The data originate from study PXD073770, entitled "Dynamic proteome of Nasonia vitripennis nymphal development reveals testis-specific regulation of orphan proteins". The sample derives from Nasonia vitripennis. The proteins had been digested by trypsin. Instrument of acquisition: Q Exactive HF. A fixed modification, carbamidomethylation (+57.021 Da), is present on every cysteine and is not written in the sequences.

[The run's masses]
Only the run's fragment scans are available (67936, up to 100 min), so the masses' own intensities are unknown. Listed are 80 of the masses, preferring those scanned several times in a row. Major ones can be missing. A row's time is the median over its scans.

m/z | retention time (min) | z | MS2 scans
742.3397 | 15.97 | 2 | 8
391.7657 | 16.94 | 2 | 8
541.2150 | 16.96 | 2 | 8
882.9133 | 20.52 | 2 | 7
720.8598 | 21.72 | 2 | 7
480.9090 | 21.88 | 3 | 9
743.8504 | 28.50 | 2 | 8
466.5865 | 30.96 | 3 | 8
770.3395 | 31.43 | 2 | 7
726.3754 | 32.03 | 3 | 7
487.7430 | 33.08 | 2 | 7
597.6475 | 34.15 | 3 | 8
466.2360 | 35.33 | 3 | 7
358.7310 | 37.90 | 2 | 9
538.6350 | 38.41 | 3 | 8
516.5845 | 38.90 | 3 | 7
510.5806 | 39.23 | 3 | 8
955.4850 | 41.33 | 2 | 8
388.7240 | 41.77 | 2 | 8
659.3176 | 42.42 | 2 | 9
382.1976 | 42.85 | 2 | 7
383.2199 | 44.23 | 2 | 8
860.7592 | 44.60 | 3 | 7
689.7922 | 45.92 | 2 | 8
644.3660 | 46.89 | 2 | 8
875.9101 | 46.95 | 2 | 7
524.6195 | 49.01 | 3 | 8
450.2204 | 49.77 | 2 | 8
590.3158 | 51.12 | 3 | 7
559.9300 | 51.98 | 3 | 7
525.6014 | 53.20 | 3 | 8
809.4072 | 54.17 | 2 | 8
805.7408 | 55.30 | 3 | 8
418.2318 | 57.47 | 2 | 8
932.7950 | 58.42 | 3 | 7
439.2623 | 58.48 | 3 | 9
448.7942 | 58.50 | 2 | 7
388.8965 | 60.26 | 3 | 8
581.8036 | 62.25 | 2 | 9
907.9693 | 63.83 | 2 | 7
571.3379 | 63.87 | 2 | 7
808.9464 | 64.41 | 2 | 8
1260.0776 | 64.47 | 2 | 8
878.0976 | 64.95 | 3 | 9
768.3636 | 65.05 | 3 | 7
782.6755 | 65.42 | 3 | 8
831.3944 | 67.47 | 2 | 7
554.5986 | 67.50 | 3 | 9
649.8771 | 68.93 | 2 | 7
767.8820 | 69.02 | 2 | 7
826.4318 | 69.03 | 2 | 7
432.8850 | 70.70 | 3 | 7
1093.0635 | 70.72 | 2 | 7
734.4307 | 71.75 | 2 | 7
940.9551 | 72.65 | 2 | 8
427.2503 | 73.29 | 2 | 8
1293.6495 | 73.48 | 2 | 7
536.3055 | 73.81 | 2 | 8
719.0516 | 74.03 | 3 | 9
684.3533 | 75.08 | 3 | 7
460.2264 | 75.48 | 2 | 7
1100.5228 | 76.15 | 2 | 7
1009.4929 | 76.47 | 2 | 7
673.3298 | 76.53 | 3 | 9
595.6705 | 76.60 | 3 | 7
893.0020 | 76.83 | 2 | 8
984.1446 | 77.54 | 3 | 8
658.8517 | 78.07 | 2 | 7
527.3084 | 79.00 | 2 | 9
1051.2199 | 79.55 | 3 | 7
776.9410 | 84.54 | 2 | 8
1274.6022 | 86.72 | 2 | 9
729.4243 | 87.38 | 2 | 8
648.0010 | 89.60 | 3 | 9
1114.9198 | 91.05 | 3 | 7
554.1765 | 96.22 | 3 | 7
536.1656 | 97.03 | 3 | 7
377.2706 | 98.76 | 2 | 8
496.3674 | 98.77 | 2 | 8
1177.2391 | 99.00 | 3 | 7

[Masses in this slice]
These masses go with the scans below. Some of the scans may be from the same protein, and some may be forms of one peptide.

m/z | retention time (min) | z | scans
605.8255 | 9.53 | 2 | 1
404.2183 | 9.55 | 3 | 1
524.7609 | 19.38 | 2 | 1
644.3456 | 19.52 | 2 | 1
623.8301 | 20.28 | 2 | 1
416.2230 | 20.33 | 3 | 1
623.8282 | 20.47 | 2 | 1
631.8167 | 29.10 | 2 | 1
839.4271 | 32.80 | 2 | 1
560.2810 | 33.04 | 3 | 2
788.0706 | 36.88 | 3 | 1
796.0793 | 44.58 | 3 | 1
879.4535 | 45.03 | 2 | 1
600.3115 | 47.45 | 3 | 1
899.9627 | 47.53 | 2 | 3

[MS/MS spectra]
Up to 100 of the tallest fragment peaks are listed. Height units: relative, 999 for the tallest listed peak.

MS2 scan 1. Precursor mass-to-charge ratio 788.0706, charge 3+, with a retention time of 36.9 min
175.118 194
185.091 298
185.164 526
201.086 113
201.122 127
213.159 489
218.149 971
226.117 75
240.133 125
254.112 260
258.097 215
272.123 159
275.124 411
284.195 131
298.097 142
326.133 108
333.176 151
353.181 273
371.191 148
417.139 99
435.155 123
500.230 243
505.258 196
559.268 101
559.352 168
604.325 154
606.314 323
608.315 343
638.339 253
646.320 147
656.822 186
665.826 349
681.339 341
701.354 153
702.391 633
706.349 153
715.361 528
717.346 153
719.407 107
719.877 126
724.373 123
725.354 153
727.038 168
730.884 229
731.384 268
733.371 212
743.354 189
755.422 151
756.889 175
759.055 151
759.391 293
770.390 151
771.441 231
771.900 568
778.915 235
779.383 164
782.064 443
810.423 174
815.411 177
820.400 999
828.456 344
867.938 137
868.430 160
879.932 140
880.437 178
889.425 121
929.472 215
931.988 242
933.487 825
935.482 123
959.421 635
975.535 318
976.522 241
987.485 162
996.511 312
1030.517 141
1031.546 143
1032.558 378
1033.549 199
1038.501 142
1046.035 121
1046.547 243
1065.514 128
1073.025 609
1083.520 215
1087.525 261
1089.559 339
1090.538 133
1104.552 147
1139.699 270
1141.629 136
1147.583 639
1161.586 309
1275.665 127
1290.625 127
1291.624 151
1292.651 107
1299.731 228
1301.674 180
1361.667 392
Interpreted peaks: 820.400 = y8; 218.149 = y2; 933.487 = y9; 715.361 = y7-H2O; 185.091 = b2; 353.181 = b4-H2O; 254.112 = b3-H2O; 500.230 = b5; 733.371 = y7; 505.258 = y5; 743.354 = b7; 272.123 = b3; 604.325 = y6; 333.176 = y3; 371.191 = b4; 201.122 = y2-NH3
Peptide: SPSVEKDADKQEILSEVTADAK isolated at M+2, confident
From: Microtubule-associated protein futsch (A0A7M7HGD8)

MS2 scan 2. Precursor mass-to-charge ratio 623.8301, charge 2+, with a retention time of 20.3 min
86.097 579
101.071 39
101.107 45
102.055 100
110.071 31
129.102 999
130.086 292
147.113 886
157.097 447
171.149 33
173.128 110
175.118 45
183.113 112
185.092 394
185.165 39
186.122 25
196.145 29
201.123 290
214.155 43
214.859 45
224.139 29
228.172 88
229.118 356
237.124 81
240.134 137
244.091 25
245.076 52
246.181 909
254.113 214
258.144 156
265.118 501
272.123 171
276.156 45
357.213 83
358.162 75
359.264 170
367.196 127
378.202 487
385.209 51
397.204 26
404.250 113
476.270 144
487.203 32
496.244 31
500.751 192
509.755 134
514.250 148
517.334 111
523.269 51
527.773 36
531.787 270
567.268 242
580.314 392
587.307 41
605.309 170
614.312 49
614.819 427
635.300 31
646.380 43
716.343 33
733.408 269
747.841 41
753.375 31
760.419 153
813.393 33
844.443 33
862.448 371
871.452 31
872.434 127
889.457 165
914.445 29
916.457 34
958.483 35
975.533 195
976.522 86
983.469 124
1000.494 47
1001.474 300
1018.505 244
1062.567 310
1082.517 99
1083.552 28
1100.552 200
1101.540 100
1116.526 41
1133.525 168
Interpreted peaks: 129.102 = y1-H2O; 246.181 = y2; 147.113 = y1; 86.097 = imm. L/I; 157.097 = a2; 614.819 = precursor-H2O 2+; 185.092 = b2; 580.314 = y10 2+; 862.448 = y7; 229.118 = int. EV; 1062.567 = y9; 1001.474 = b9; 130.086 = y1-NH3; 201.123 = int. SL; 531.787 = y9 2+; 733.408 = y6; 254.113 = b3-H2O; 1100.552 = b10; 975.533 = y8; 272.123 = b3; 605.309 = y5; 258.144 = int. EK; 514.250 = b5; 476.270 = y4; 240.134 = int. EK-H2O; 367.196 = b4-H2O; 872.434 = b8; 983.469 = b9-H2O; 183.113 = int. SL-H2O; 173.128 = int. SL-CO; 102.055 = imm. E; 228.172 = y2-H2O; 357.213 = y3-H2O; 385.209 = b4; 523.269 = y9-NH3 2+; 101.107 = imm. K; 587.307 = y5-H2O; 844.443 = y7-H2O; 753.375 = b7-H2O; 496.244 = b5-H2O
Peptide: SPSLEKETEVK, confident
From: Microtubule-associated protein futsch (A0A7M7HGD8)

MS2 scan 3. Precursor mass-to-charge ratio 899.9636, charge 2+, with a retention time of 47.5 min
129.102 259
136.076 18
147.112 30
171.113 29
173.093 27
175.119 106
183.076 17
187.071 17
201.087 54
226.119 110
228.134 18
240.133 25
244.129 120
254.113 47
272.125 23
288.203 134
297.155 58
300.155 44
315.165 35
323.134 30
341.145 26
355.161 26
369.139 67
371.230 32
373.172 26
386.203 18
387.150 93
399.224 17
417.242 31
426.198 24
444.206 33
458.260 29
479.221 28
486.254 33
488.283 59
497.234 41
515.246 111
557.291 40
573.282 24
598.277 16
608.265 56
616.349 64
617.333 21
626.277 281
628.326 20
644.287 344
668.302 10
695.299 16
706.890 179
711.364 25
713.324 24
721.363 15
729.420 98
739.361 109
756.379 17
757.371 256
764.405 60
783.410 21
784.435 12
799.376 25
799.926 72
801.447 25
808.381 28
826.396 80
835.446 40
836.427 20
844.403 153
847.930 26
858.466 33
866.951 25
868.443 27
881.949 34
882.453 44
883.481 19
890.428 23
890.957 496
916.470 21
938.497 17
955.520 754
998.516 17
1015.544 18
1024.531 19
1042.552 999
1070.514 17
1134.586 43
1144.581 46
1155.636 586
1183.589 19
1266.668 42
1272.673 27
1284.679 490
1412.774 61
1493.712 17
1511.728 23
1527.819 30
Interpreted peaks: 1042.552 = y9; 955.520 = y8; 1155.636 = y10; 890.957 = precursor-H2O 2+; 1284.679 = y11; 644.287 = b6; 626.277 = b6-H2O; 757.371 = b7; 706.890 = y12 2+; 844.403 = b8; 288.203 = y2; 244.129 = a3; 515.246 = b5; 739.361 = b7-H2O; 175.119 = y1; 729.420 = y6; 387.150 = b4; 826.396 = b8-H2O; 799.926 = y14 2+; 369.139 = b4-H2O; 616.349 = y5; 1412.774 = y12; 764.405 = y13 2+; 488.283 = y4; 201.087 = b2; 254.113 = b3-H2O; 1266.668 = y11-H2O; 497.234 = b5-H2O; 835.446 = y15 2+; 315.165 = int. ADK; 486.254 = int. DKEI; 858.466 = y7; 444.206 = int. ADKE; 371.230 = int. KEI; 417.242 = y3; 458.260 = int. KEIS; 173.093 = a2; 373.172 = int. DKE; 355.161 = int. DKE-H2O; 1511.728 = b14; 272.125 = b3; 1183.589 = b11; 1024.531 = y9-H2O; 386.203 = int. AADK; 1493.712 = b14-H2O; 187.071 = int. AD; 183.076 = b2-H2O; 938.497 = y8-NH3
Peptide: EAADKEISPELQAEIR, confident
From: Microtubule-associated protein futsch (A0A7M7HGD8)

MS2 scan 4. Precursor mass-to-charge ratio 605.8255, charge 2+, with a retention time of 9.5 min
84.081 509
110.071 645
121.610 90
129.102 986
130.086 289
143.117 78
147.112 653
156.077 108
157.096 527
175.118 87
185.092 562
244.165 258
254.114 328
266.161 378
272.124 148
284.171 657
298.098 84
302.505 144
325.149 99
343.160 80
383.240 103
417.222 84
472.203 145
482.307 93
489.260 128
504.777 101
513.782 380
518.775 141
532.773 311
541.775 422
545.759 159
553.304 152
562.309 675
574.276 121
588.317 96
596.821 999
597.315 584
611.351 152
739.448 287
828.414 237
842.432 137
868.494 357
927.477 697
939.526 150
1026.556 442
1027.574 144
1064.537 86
Interpreted peaks: 596.821 = precursor-H2O 2+; 129.102 = y1-H2O; 927.477 = b9; 562.309 = y10 2+; 284.171 = y2; 147.112 = y1; 110.071 = imm. H; 597.315 = precursor-NH3 2+; 185.092 = b2; 157.096 = a2; 84.081 = imm. K-NH3; 1026.556 = y9; 513.782 = y9 2+; 266.161 = y2-H2O; 868.494 = y7; 254.114 = b3-H2O; 532.773 = b10 2+; 130.086 = y1-NH3; 739.448 = y6; 828.414 = b8; 553.304 = y10-H2O 2+; 611.351 = y5; 939.526 = y8; 272.124 = b3; 472.203 = b5; 383.240 = y3; 504.777 = y9-H2O 2+; 325.149 = b4-H2O; 482.307 = y4; 1064.537 = b10; 343.160 = b4
Peptide: SPSAEKEVVHK, confident
From: Microtubule-associated protein futsch (A0A7M7HGD8)

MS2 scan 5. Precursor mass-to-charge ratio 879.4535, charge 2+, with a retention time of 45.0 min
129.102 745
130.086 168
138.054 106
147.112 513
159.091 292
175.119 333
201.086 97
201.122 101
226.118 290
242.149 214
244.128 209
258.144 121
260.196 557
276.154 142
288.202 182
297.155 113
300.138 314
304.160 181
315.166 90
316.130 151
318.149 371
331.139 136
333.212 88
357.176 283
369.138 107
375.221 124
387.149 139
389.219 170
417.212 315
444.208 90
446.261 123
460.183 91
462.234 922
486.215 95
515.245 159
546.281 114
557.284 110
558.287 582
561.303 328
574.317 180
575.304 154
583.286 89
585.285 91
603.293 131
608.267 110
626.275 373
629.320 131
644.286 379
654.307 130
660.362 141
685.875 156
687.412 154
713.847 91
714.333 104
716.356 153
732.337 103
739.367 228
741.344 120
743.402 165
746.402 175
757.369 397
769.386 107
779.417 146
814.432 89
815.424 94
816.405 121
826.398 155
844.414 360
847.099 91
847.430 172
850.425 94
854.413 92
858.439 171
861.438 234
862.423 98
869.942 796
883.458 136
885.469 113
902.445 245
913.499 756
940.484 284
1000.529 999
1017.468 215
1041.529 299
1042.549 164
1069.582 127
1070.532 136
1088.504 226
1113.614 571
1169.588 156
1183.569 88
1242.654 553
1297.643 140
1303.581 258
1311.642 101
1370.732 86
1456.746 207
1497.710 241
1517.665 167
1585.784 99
Interpreted peaks: 1000.529 = y9; 462.234 = b9-H2O 2+; 869.942 = precursor-H2O 2+; 913.499 = y8; 129.102 = y1-H2O; 558.287 = y5-NH3 M+1; 1113.614 = y10; 260.196 = y2; 1242.654 = y11; 147.112 = y1; 757.369 = b7; 644.286 = b6; 626.275 = b6-H2O; 844.414 = b8; 1497.710 = b14; 739.367 = b7-H2O; 242.149 = int. LQ; 244.128 = a3; 574.317 = y5; 130.086 = y1-NH3; 743.402 = y13 2+; 515.245 = b5; 685.875 = y12 2+; 826.398 = b8-H2O; 687.412 = y6; 387.149 = b4; 654.307 = int. PELQAD; 375.221 = y3; 446.261 = y4; 816.405 = a8; 258.144 = int. KE; 557.284 = y5-NH3; 369.138 = b4-H2O; 201.122 = int. IS; 1311.642 = b12; 201.086 = b2; 444.208 = int. ADKE; 315.166 = int. ADK; 583.286 = b11-H2O 2+; 814.432 = y15 2+; 1183.569 = b11; 1370.732 = y12
Peptide: EAADKEISPELQADIK isolated at M+1, confident
From: Microtubule-associated protein futsch (A0A7M7HGD8)

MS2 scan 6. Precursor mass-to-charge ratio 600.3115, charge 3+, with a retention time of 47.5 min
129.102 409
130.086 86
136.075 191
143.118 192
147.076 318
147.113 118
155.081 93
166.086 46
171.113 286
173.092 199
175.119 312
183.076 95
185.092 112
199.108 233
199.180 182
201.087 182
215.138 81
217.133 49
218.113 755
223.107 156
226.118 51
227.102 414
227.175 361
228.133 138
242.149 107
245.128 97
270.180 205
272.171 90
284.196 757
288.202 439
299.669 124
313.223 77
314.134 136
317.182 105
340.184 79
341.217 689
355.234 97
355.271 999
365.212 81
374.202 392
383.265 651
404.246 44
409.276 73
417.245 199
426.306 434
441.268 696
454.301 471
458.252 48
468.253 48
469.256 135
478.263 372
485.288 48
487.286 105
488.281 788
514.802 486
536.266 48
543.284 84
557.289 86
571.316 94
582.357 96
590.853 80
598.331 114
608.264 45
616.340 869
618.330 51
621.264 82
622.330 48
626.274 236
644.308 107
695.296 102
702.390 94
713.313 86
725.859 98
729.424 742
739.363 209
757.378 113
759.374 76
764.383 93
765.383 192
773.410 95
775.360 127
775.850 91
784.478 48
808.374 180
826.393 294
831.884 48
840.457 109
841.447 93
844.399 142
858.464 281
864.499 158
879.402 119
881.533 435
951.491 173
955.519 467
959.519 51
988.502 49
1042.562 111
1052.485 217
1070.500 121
Same neutral mass as scan 3, at another charge and at about the same time. Recurring here: that scan's y1, y2, y3, y4, y5, y6, y7 and y8.
Interpreted peaks: 616.340 = y5; 488.281 = y4; 729.424 = y6; 955.519 = y8; 288.202 = y2; 478.263 = y8 2+; 175.119 = y1; 826.393 = b8-H2O; 858.464 = y7; 626.274 = b6-H2O; 1052.485 = b10-H2O; 739.363 = b7-H2O; 417.245 = y3; 173.092 = a2; 201.087 = b2; 844.399 = b8; 314.134 = b6-NH3 2+; 469.256 = y8-H2O 2+; 299.669 = y5-H2O 2+; 1070.500 = b10; 598.331 = y5-H2O; 757.378 = b7; 840.457 = y7-H2O; 183.076 = b2-H2O; 841.447 = y7-NH3; 365.212 = y6 2+; 340.184 = int. PEL
Peptide: EAADKEISPELQAEIR, confident
From: Microtubule-associated protein futsch (A0A7M7HGD8)

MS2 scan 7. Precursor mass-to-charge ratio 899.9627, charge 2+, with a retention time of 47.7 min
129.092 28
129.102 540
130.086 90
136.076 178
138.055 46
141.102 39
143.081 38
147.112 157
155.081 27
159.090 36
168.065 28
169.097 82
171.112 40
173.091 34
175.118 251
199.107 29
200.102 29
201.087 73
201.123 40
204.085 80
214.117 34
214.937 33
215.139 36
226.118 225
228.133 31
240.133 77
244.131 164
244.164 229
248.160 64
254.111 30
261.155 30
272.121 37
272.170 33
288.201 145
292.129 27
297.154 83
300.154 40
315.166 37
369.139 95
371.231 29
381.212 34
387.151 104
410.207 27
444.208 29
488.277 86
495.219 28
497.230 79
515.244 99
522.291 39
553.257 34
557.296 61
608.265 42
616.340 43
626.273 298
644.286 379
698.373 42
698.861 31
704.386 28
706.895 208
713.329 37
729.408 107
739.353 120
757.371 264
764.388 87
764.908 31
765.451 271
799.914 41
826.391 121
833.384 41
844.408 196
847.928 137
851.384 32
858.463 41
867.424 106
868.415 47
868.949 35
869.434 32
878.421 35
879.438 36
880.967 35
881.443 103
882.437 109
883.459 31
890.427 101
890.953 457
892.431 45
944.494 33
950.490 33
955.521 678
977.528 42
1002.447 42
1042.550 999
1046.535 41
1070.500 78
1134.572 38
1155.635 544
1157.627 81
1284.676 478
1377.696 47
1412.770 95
Same precursor as scan 3 and at about the same time. Recurring here: scan 3's y7, y8, y9, y10, y11, y12, y12 2+ and y14 2+.
Interpreted peaks: 1042.550 = y9; 955.521 = y8; 1155.635 = y10; 1284.676 = y11; 890.953 = precursor-H2O 2+; 644.286 = b6; 626.273 = b6-H2O; 757.371 = b7; 175.118 = y1; 706.895 = y12 2+; 844.408 = b8; 244.131 = a3; 288.201 = y2; 826.391 = b8-H2O; 739.353 = b7-H2O; 387.151 = b4; 515.244 = b5; 1412.770 = y12; 369.139 = b4-H2O; 488.277 = y4; 497.230 = b5-H2O; 1070.500 = b10; 201.087 = b2; 616.340 = y5; 698.373 = y12-NH3 2+; 858.463 = y7; 799.914 = y14 2+; 201.123 = int. IS; 143.081 = int. AA; 315.166 = int. ADK; 272.121 = b3; 173.091 = a2; 254.111 = b3-H2O; 200.102 = int. QA; 444.208 = int. ADKE; 371.231 = int. KEI
Peptide: EAADKEISPELQAEIR, confident
From: Microtubule-associated protein futsch (A0A7M7HGD8)

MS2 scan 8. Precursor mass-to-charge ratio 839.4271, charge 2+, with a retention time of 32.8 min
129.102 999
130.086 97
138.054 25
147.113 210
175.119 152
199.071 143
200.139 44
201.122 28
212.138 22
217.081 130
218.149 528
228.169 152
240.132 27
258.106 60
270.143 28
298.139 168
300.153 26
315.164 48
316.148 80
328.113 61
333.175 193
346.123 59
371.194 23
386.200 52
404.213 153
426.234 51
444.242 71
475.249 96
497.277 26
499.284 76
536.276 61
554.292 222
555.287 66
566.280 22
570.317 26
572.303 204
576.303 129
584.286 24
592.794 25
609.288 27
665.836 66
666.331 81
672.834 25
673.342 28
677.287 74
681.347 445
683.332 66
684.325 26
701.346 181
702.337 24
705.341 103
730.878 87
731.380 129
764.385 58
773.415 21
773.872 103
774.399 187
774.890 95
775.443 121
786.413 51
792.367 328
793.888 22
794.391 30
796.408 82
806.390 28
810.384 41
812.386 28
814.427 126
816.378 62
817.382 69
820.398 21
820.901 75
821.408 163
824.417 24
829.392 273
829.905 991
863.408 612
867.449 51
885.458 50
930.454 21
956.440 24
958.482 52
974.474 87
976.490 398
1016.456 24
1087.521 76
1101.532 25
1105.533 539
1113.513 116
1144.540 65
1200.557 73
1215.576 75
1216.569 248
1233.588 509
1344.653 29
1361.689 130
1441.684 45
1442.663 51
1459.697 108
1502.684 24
Interpreted peaks: 129.102 = y1-H2O; 829.905 = precursor-H2O 2+; 863.408 = y9; 1105.533 = y11; 218.149 = y2; 1233.588 = y12; 681.347 = y13 2+; 976.490 = y10; 792.367 = y8; 1216.569 = y12-NH3; 554.292 = b5-H2O; 147.113 = y1; 572.303 = b5; 333.175 = y3; 774.399 = y15 2+; 701.346 = b6; 298.139 = b3-H2O; 404.213 = y4; 228.169 = int. VK; 199.071 = b2-H2O; 1361.689 = y13; 217.081 = b2; 576.303 = y6; 731.380 = y14 2+ M+1; 814.427 = b7; 1459.697 = b14; 705.341 = y7; 130.086 = y1-NH3; 475.249 = y5; 730.878 = y14 2+; 796.408 = b7-H2O; 316.148 = b3; 499.284 = int. KQEI; 1087.521 = y11-H2O; 1215.576 = y12-H2O; 444.242 = b4; 683.332 = b6-H2O; 258.106 = int. QE; 958.482 = y10-H2O; 386.200 = y4-H2O; 867.449 = b8-H2O; 1442.663 = b14-NH3; 426.234 = b4-H2O; 885.458 = b8; 315.164 = y3-H2O; 1441.684 = b14-H2O; 200.139 = y2-H2O; 1344.653 = b13; 201.122 = y2-NH3; 673.342 = b13 2+ M+1; 684.325 = b6-NH3; 592.794 = b11-H2O 2+; 1101.532 = b10; 672.834 = b13 2+; 371.194 = int. QEI
Peptide: ESVKQEIASETAADAK isolated at M+1, confident
From: Microtubule-associated protein futsch (A0A7M7HGD8)

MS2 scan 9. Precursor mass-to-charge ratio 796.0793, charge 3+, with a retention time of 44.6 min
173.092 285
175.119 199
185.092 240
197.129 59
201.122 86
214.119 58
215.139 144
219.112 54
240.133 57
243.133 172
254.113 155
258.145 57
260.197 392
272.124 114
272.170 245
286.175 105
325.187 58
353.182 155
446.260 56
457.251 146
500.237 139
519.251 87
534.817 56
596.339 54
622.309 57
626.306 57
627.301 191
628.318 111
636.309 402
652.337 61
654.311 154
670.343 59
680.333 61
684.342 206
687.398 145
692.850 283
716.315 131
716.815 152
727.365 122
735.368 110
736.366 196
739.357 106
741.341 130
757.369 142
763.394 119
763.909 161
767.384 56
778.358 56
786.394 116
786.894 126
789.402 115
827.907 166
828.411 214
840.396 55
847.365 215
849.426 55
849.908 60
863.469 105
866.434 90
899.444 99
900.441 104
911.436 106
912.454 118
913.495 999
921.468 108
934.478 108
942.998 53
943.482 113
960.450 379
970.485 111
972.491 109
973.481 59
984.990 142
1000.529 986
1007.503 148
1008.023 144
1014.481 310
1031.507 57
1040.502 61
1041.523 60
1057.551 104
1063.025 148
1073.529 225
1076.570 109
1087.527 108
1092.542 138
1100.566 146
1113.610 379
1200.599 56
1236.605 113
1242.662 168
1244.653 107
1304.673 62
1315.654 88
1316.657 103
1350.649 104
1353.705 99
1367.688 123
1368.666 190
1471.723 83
Interpreted peaks: 913.495 = y8; 1000.529 = y9; 636.309 = b12 2+; 260.197 = y2; 1113.610 = y10; 1014.481 = b10; 692.850 = b13 2+; 185.092 = b2; 828.411 = b8; 684.342 = b13-NH3 2+; 736.366 = b14 2+; 627.301 = b12-H2O 2+; 243.133 = int. EI; 1242.662 = y11; 254.113 = b3-H2O; 353.182 = b4-H2O; 654.311 = int. PELQAD; 1007.503 = y18 2+; 1063.025 = b20 2+; 1100.566 = y20 2+; 457.251 = y8 2+; 687.398 = y6; 215.139 = int. EI-CO; 757.369 = b7; 500.237 = b5; 1367.688 = b13-NH3; 727.365 = b14-H2O 2+; 789.402 = precursor-H2O 3+; 272.124 = b3; 628.318 = b6; 934.478 = y17-NH3 2+; 739.357 = b7-H2O; 900.441 = b9 M+1; 1353.705 = y12-NH3; 899.444 = b9; 201.122 = int. IS; 1471.723 = b14; 670.343 = int. PSVEKE; 258.145 = int. EK; 240.133 = int. EK-H2O; 446.260 = y4; 849.426 = b16 2+; 840.396 = b16-H2O 2+; 942.998 = y17 2+
Peptide: SPSVEKEAADKEISPELQADIK isolated at M+2, confident
From: Microtubule-associated protein futsch (A0A7M7HGD8)

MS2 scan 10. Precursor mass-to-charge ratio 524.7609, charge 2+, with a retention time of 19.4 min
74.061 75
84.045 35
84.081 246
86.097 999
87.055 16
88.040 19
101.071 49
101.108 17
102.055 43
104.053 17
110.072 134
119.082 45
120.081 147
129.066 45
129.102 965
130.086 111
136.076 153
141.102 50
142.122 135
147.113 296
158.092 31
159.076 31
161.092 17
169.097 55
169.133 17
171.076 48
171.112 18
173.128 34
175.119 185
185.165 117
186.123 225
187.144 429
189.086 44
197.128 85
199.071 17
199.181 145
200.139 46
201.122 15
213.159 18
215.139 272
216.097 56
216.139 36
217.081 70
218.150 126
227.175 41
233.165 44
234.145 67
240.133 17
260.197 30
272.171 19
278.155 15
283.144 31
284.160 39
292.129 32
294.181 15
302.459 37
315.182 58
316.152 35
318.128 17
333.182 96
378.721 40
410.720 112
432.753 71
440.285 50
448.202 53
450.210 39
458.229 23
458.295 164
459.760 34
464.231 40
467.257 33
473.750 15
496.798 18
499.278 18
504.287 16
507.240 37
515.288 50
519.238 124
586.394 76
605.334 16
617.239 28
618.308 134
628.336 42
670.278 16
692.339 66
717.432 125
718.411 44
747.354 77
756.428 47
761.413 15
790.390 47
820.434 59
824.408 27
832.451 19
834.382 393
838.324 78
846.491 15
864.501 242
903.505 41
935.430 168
Interpreted peaks: 86.097 = imm. L/I; 129.102 = y1-H2O; 187.144 = a2; 834.382 = y8; 147.113 = y1; 215.139 = b2; 84.081 = imm. K-NH3; 935.430 = y9; 618.308 = y6; 218.150 = y2; 519.238 = y5; 130.086 = y1-NH3; 197.128 = b2-H2O; 747.354 = y7; 74.061 = imm. T; 448.202 = y4; 200.139 = y2-H2O; 102.055 = imm. E; 284.160 = b3-H2O; 316.152 = y3-NH3; 84.045 = imm. E-H2O; 88.040 = imm. D; 101.108 = imm. K; 318.128 = int. TSE; 201.122 = y2-NH3
Peptide: ITSEVADDAK, confident
From: Microtubule-associated protein futsch (A0A7M7HGD8)
Probable second peptide in the scan: GKFMKPTLK (2+), giving 186.123 = b2; 260.197 = y2; 458.295 = y4; 464.231 = b4; 586.394 = y5; 717.432 = y6; 864.501 = y7; 903.505 = b8

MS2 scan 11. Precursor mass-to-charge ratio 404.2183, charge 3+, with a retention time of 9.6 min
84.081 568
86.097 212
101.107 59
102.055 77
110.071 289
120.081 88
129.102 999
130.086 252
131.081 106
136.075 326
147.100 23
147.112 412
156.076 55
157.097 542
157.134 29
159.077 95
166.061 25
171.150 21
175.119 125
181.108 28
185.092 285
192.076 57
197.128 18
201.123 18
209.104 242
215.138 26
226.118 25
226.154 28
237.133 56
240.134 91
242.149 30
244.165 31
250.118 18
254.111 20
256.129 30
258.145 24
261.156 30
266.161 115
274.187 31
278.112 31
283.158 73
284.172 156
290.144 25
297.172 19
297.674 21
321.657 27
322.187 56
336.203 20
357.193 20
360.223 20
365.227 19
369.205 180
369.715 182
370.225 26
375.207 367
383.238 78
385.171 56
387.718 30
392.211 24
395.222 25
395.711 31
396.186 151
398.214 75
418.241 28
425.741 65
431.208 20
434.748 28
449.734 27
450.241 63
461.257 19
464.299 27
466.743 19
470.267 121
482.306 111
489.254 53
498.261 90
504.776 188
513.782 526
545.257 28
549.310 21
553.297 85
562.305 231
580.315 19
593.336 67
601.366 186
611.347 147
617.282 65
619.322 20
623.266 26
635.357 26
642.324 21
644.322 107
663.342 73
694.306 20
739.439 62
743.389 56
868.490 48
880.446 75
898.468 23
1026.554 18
Same neutral mass as scan 4, at another charge and at about the same time. Recurring here: scan 4's y3, y4, y5, y6, y7, y9, y9 2+ and y10 2+.
Interpreted peaks: 129.102 = y1-H2O; 84.081 = imm. K-NH3; 157.097 = a2; 513.782 = y9 2+; 147.112 = y1; 375.207 = y10 3+; 110.071 = imm. H; 185.092 = b2; 130.086 = y1-NH3; 562.305 = y10 2+; 504.776 = y9-H2O 2+; 284.172 = y2; 611.347 = y5; 470.267 = y8 2+; 266.161 = y2-H2O; 482.306 = y4; 553.297 = y10-H2O 2+; 383.238 = y3; 102.055 = imm. E; 398.214 = precursor-H2O 3+; 593.336 = y5-H2O; 425.741 = y7-H2O 2+; 739.439 = y6; 101.107 = imm. K; 385.171 = int. PSAE; 868.490 = y7; 256.129 = int. PSA; 434.748 = y7 2+; 464.299 = y4-H2O; 370.225 = y6 2+; 336.203 = int. VVH; 254.111 = b3-H2O; 365.227 = y3-H2O; 297.172 = y5-H2O 2+; 461.257 = y8-H2O 2+; 1026.554 = y9
Peptide: SPSAEKEVVHK, confident
From: Microtubule-associated protein futsch (A0A7M7HGD8)

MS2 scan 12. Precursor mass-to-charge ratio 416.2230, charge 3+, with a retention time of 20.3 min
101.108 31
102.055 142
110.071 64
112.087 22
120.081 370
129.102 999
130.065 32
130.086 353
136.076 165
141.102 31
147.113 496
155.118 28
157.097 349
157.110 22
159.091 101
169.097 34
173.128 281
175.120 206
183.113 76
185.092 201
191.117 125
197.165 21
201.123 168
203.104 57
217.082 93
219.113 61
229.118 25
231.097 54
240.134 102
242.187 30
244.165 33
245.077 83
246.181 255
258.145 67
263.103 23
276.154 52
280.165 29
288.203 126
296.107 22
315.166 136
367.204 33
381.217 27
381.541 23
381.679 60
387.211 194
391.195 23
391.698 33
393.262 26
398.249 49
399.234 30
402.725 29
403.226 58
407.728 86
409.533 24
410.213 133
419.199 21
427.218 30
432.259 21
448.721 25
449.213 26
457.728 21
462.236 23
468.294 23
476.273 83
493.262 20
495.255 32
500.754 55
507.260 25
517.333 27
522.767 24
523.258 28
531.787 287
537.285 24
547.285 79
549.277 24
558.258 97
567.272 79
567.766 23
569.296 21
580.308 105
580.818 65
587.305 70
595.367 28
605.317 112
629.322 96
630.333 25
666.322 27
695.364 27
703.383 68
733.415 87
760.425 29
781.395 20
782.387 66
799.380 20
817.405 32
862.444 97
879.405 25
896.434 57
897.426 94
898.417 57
The same neutral mass as scan 2, at another charge and at about the same time. The peaks in common include scan 2's y1, y2, y4, y5, y6, y7, y9 2+ and y10 2+.
Interpreted peaks: 129.102 = y1-H2O; 147.113 = y1; 130.086 = y1-NH3; 157.097 = a2; 531.787 = y9 2+; 246.181 = y2; 185.092 = b2; 387.211 = y10 3+; 102.055 = imm. E; 410.213 = precursor-H2O 3+; 605.317 = y5; 580.308 = y10 2+; 862.444 = y7; 733.415 = y6; 476.273 = y4; 587.305 = y5-H2O; 367.204 = y6 2+; 101.108 = imm. K; 427.218 = int. PSLE
Peptide: SPSLEKETEVK, confident
From: Microtubule-associated protein futsch (A0A7M7HGD8)

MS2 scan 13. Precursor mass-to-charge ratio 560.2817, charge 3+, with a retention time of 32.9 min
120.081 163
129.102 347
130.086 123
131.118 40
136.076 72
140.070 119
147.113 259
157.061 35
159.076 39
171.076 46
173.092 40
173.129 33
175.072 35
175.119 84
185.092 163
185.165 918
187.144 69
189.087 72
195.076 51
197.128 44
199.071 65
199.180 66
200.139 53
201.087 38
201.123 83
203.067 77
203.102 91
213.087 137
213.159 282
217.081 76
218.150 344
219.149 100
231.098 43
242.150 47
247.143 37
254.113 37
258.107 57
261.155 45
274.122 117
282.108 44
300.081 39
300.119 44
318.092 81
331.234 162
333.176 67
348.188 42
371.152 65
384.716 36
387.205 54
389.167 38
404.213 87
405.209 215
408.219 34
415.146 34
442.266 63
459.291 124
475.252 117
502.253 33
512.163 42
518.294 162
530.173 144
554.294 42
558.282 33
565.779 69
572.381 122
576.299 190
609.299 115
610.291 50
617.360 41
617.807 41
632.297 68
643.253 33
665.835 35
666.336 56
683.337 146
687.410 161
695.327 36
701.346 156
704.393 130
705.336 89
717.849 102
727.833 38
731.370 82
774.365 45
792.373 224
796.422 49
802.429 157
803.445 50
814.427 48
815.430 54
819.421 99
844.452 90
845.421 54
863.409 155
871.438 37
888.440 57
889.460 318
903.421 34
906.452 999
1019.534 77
Interpreted peaks: 129.102 = y1-H2O; 218.150 = y2; 147.113 = y1; 792.373 = y8; 576.299 = y6; 701.346 = b6; 863.409 = y9; 683.337 = b6-H2O; 130.086 = y1-NH3; 475.252 = y5; 705.336 = y7; 404.213 = y4; 201.123 = y2-NH3; 217.081 = b2; 189.087 = a2; 333.176 = y3; 199.071 = b2-H2O; 258.107 = int. AAD; 815.430 = b7 M+1; 200.139 = y2-H2O; 796.422 = b7-H2O; 814.427 = b7; 774.365 = y8-H2O; 554.294 = b5-H2O; 389.167 = int. ASET; 558.282 = y6-H2O
Peptide: ESVKQEIASETAADAK isolated at M+2, confident
From: Microtubule-associated protein futsch (A0A7M7HGD8)

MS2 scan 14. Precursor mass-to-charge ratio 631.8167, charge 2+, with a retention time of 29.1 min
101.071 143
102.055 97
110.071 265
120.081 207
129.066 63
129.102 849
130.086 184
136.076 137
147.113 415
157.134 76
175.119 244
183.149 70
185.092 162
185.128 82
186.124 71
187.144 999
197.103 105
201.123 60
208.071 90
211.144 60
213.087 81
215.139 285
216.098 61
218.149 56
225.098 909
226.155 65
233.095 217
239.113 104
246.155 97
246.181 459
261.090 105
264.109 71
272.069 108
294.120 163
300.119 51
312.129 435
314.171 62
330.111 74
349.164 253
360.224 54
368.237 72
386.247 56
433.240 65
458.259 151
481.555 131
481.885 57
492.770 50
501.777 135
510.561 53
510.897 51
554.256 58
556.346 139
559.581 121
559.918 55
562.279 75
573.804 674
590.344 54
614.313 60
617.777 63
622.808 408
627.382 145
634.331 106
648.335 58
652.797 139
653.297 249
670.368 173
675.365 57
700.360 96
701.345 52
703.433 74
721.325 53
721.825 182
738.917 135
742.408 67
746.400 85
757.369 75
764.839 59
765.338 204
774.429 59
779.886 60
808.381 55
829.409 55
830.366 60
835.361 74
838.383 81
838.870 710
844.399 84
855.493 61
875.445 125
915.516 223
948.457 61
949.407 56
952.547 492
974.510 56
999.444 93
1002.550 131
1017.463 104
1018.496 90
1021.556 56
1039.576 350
Interpreted peaks: 129.102 = y1-H2O; 246.181 = y2; 147.113 = y1; 622.808 = precursor-H2O 2+; 915.516 = y8; 233.095 = a2; 130.086 = y1-NH3; 458.259 = y8 2+; 501.777 = y9 2+; 1002.550 = y9; 261.090 = b2; 1017.463 = b9; 102.055 = a1; 999.444 = b9-H2O; 703.433 = y6; 330.111 = b3-H2O; 590.344 = y5; 492.770 = y9-H2O 2+
Peptide: EMSPDLKTDVK, confident
From: Microtubule-associated protein futsch (A0A7M7HGD8)
Probable second peptide in the scan: SHSPIDAPVGGVK (2+), giving 225.098 = b2; 312.129 = b3; 360.224 = y4; 556.346 = y6; 627.382 = y7; 742.408 = y8; 855.493 = y9; 952.547 = y10; 1018.496 = b11; 1039.576 = y11

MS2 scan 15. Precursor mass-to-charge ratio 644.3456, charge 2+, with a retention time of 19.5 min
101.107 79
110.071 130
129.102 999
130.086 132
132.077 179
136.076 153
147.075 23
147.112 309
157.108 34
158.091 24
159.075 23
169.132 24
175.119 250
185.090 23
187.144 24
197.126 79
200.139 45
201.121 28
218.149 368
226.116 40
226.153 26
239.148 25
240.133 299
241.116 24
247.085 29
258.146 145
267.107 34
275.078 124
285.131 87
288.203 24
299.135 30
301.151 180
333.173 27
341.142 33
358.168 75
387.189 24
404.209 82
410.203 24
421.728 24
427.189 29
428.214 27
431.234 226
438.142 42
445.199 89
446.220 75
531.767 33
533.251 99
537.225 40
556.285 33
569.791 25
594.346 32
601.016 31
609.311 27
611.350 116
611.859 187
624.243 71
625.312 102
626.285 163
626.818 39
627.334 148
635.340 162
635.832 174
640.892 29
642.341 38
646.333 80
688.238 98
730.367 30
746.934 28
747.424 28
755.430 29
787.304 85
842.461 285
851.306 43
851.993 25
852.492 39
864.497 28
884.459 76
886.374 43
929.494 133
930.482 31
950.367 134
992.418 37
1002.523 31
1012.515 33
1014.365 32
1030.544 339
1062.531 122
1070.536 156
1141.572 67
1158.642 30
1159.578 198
Interpreted peaks: 129.102 = y1-H2O; 218.149 = y2; 1030.544 = y10; 147.112 = y1; 240.133 = b2-H2O; 842.461 = y8; 1159.578 = y11; 635.832 = precursor-NH3 2+; 635.340 = precursor-H2O 2+; 1070.536 = b10; 258.146 = b2; 929.494 = y9; 130.086 = y1-NH3; 625.312 = b6-NH3; 533.251 = y5; 404.209 = y4; 646.333 = y6; 101.107 = a1; 197.126 = int. PV; 884.459 = b8; 446.220 = b4; 1141.572 = b11; 200.139 = y2-H2O; 642.341 = b6; 1012.515 = y10-H2O; 755.430 = b7; 201.121 = y2-NH3; 428.214 = b4-H2O; 333.173 = y3; 387.189 = y4-NH3; 421.728 = y8 2+; 241.116 = b2-NH3; 169.132 = int. PV-CO; 185.090 = int. SP
Peptide: KETSPVIEADAK, confident
From: Microtubule-associated protein futsch (A0A7M7HGD8)
Probable second peptide in the scan: NCYYSCM(ox)M(ox)K (2+), giving 275.078 = b2; 438.142 = b3; 688.238 = b5; 851.306 = y6; 1014.365 = y7

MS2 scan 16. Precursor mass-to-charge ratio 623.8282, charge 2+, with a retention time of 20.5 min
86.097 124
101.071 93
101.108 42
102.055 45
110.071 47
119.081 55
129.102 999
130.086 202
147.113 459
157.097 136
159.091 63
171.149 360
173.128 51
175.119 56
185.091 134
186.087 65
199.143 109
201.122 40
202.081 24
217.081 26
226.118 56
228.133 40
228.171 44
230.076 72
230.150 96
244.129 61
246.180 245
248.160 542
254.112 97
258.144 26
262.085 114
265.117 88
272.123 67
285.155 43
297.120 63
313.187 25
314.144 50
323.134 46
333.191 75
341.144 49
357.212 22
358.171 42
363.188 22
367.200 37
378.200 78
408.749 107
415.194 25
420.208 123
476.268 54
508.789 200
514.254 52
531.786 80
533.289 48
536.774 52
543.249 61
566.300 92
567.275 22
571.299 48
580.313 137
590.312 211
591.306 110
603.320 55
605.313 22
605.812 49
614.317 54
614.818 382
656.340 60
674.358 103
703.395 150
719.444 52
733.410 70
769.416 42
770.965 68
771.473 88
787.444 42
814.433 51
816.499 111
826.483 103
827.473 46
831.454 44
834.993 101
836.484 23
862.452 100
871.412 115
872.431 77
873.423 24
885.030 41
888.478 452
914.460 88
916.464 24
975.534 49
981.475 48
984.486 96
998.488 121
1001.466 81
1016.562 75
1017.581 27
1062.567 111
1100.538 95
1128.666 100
The same precursor as scan 2 and at about the same time. Shared peaks include that scan's y4, y5, y6, y7, y8, y9, y9 2+ and y10 2+.
Interpreted peaks: 129.102 = y1-H2O; 147.113 = y1; 614.818 = precursor-H2O 2+; 246.180 = y2; 130.086 = y1-NH3; 580.313 = y10 2+; 157.097 = a2; 185.091 = b2; 86.097 = imm. L/I; 1062.567 = y9; 862.452 = y7; 254.112 = b3-H2O; 1100.538 = b10; 1001.466 = b9; 531.786 = y9 2+; 872.431 = b8; 733.410 = y6; 272.123 = b3; 244.129 = a3; 476.268 = y4; 514.254 = b5; 975.534 = y8; 102.055 = imm. E; 228.171 = y2-H2O; 101.108 = imm. K; 367.200 = b4-H2O; 357.212 = y3-H2O; 605.313 = y5
Peptide: SPSLEKETEVK, confident
From: Microtubule-associated protein futsch (A0A7M7HGD8)
Probable second peptide in the scan: NDKGQLGLGDTK (2+), giving 230.076 = b2; 248.160 = y2; 358.171 = b3; 363.188 = y3; 415.194 = b4; 420.208 = y4; 533.289 = y5; 543.249 = b5; 590.312 = y6; 703.395 = y7; 831.454 = y8; 888.478 = y9; 998.488 = b10

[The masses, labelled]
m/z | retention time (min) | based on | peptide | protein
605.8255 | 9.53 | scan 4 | SPSAEKEVVHK | Microtubule-associated protein futsch (A0A7M7HGD8)
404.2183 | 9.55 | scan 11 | SPSAEKEVVHK | Microtubule-associated protein futsch (A0A7M7HGD8)
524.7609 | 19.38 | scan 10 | ITSEVADDAK | Microtubule-associated protein futsch (A0A7M7HGD8)
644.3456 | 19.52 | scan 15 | KETSPVIEADAK | Microtubule-associated protein futsch (A0A7M7HGD8)
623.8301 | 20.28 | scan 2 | SPSLEKETEVK | Microtubule-associated protein futsch (A0A7M7HGD8)
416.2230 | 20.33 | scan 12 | SPSLEKETEVK | Microtubule-associated protein futsch (A0A7M7HGD8)
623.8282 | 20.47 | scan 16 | SPSLEKETEVK | Microtubule-associated protein futsch (A0A7M7HGD8)
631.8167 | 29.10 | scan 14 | EMSPDLKTDVK | Microtubule-associated protein futsch (A0A7M7HGD8)
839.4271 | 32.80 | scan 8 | ESVKQEIASETAADAK isolated at M+1 | Microtubule-associated protein futsch (A0A7M7HGD8)
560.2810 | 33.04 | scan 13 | ESVKQEIASETAADAK isolated at M+2 | Microtubule-associated protein futsch (A0A7M7HGD8)
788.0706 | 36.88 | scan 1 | SPSVEKDADKQEILSEVTADAK isolated at M+2 | Microtubule-associated protein futsch (A0A7M7HGD8)
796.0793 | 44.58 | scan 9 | SPSVEKEAADKEISPELQADIK isolated at M+2 | Microtubule-associated protein futsch (A0A7M7HGD8)
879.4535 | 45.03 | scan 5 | EAADKEISPELQADIK isolated at M+1 | Microtubule-associated protein futsch (A0A7M7HGD8)
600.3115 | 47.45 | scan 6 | EAADKEISPELQAEIR | Microtubule-associated protein futsch (A0A7M7HGD8)
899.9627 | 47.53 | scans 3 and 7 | EAADKEISPELQAEIR | Microtubule-associated protein futsch (A0A7M7HGD8)

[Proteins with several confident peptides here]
- Scans 1, 2, 3, 4, 5, 6, 7, 8, 9, 10, 11, 12, 13, 14, 15 and 16: 10 peptides of Microtubule-associated protein futsch (A0A7M7HGD8). These scans cover residues 2509-2530, 2570-2585, 2625-2640, 2692-2712, 2719-2740, 2756-2767 and 2774-2795 of its 5421 residues.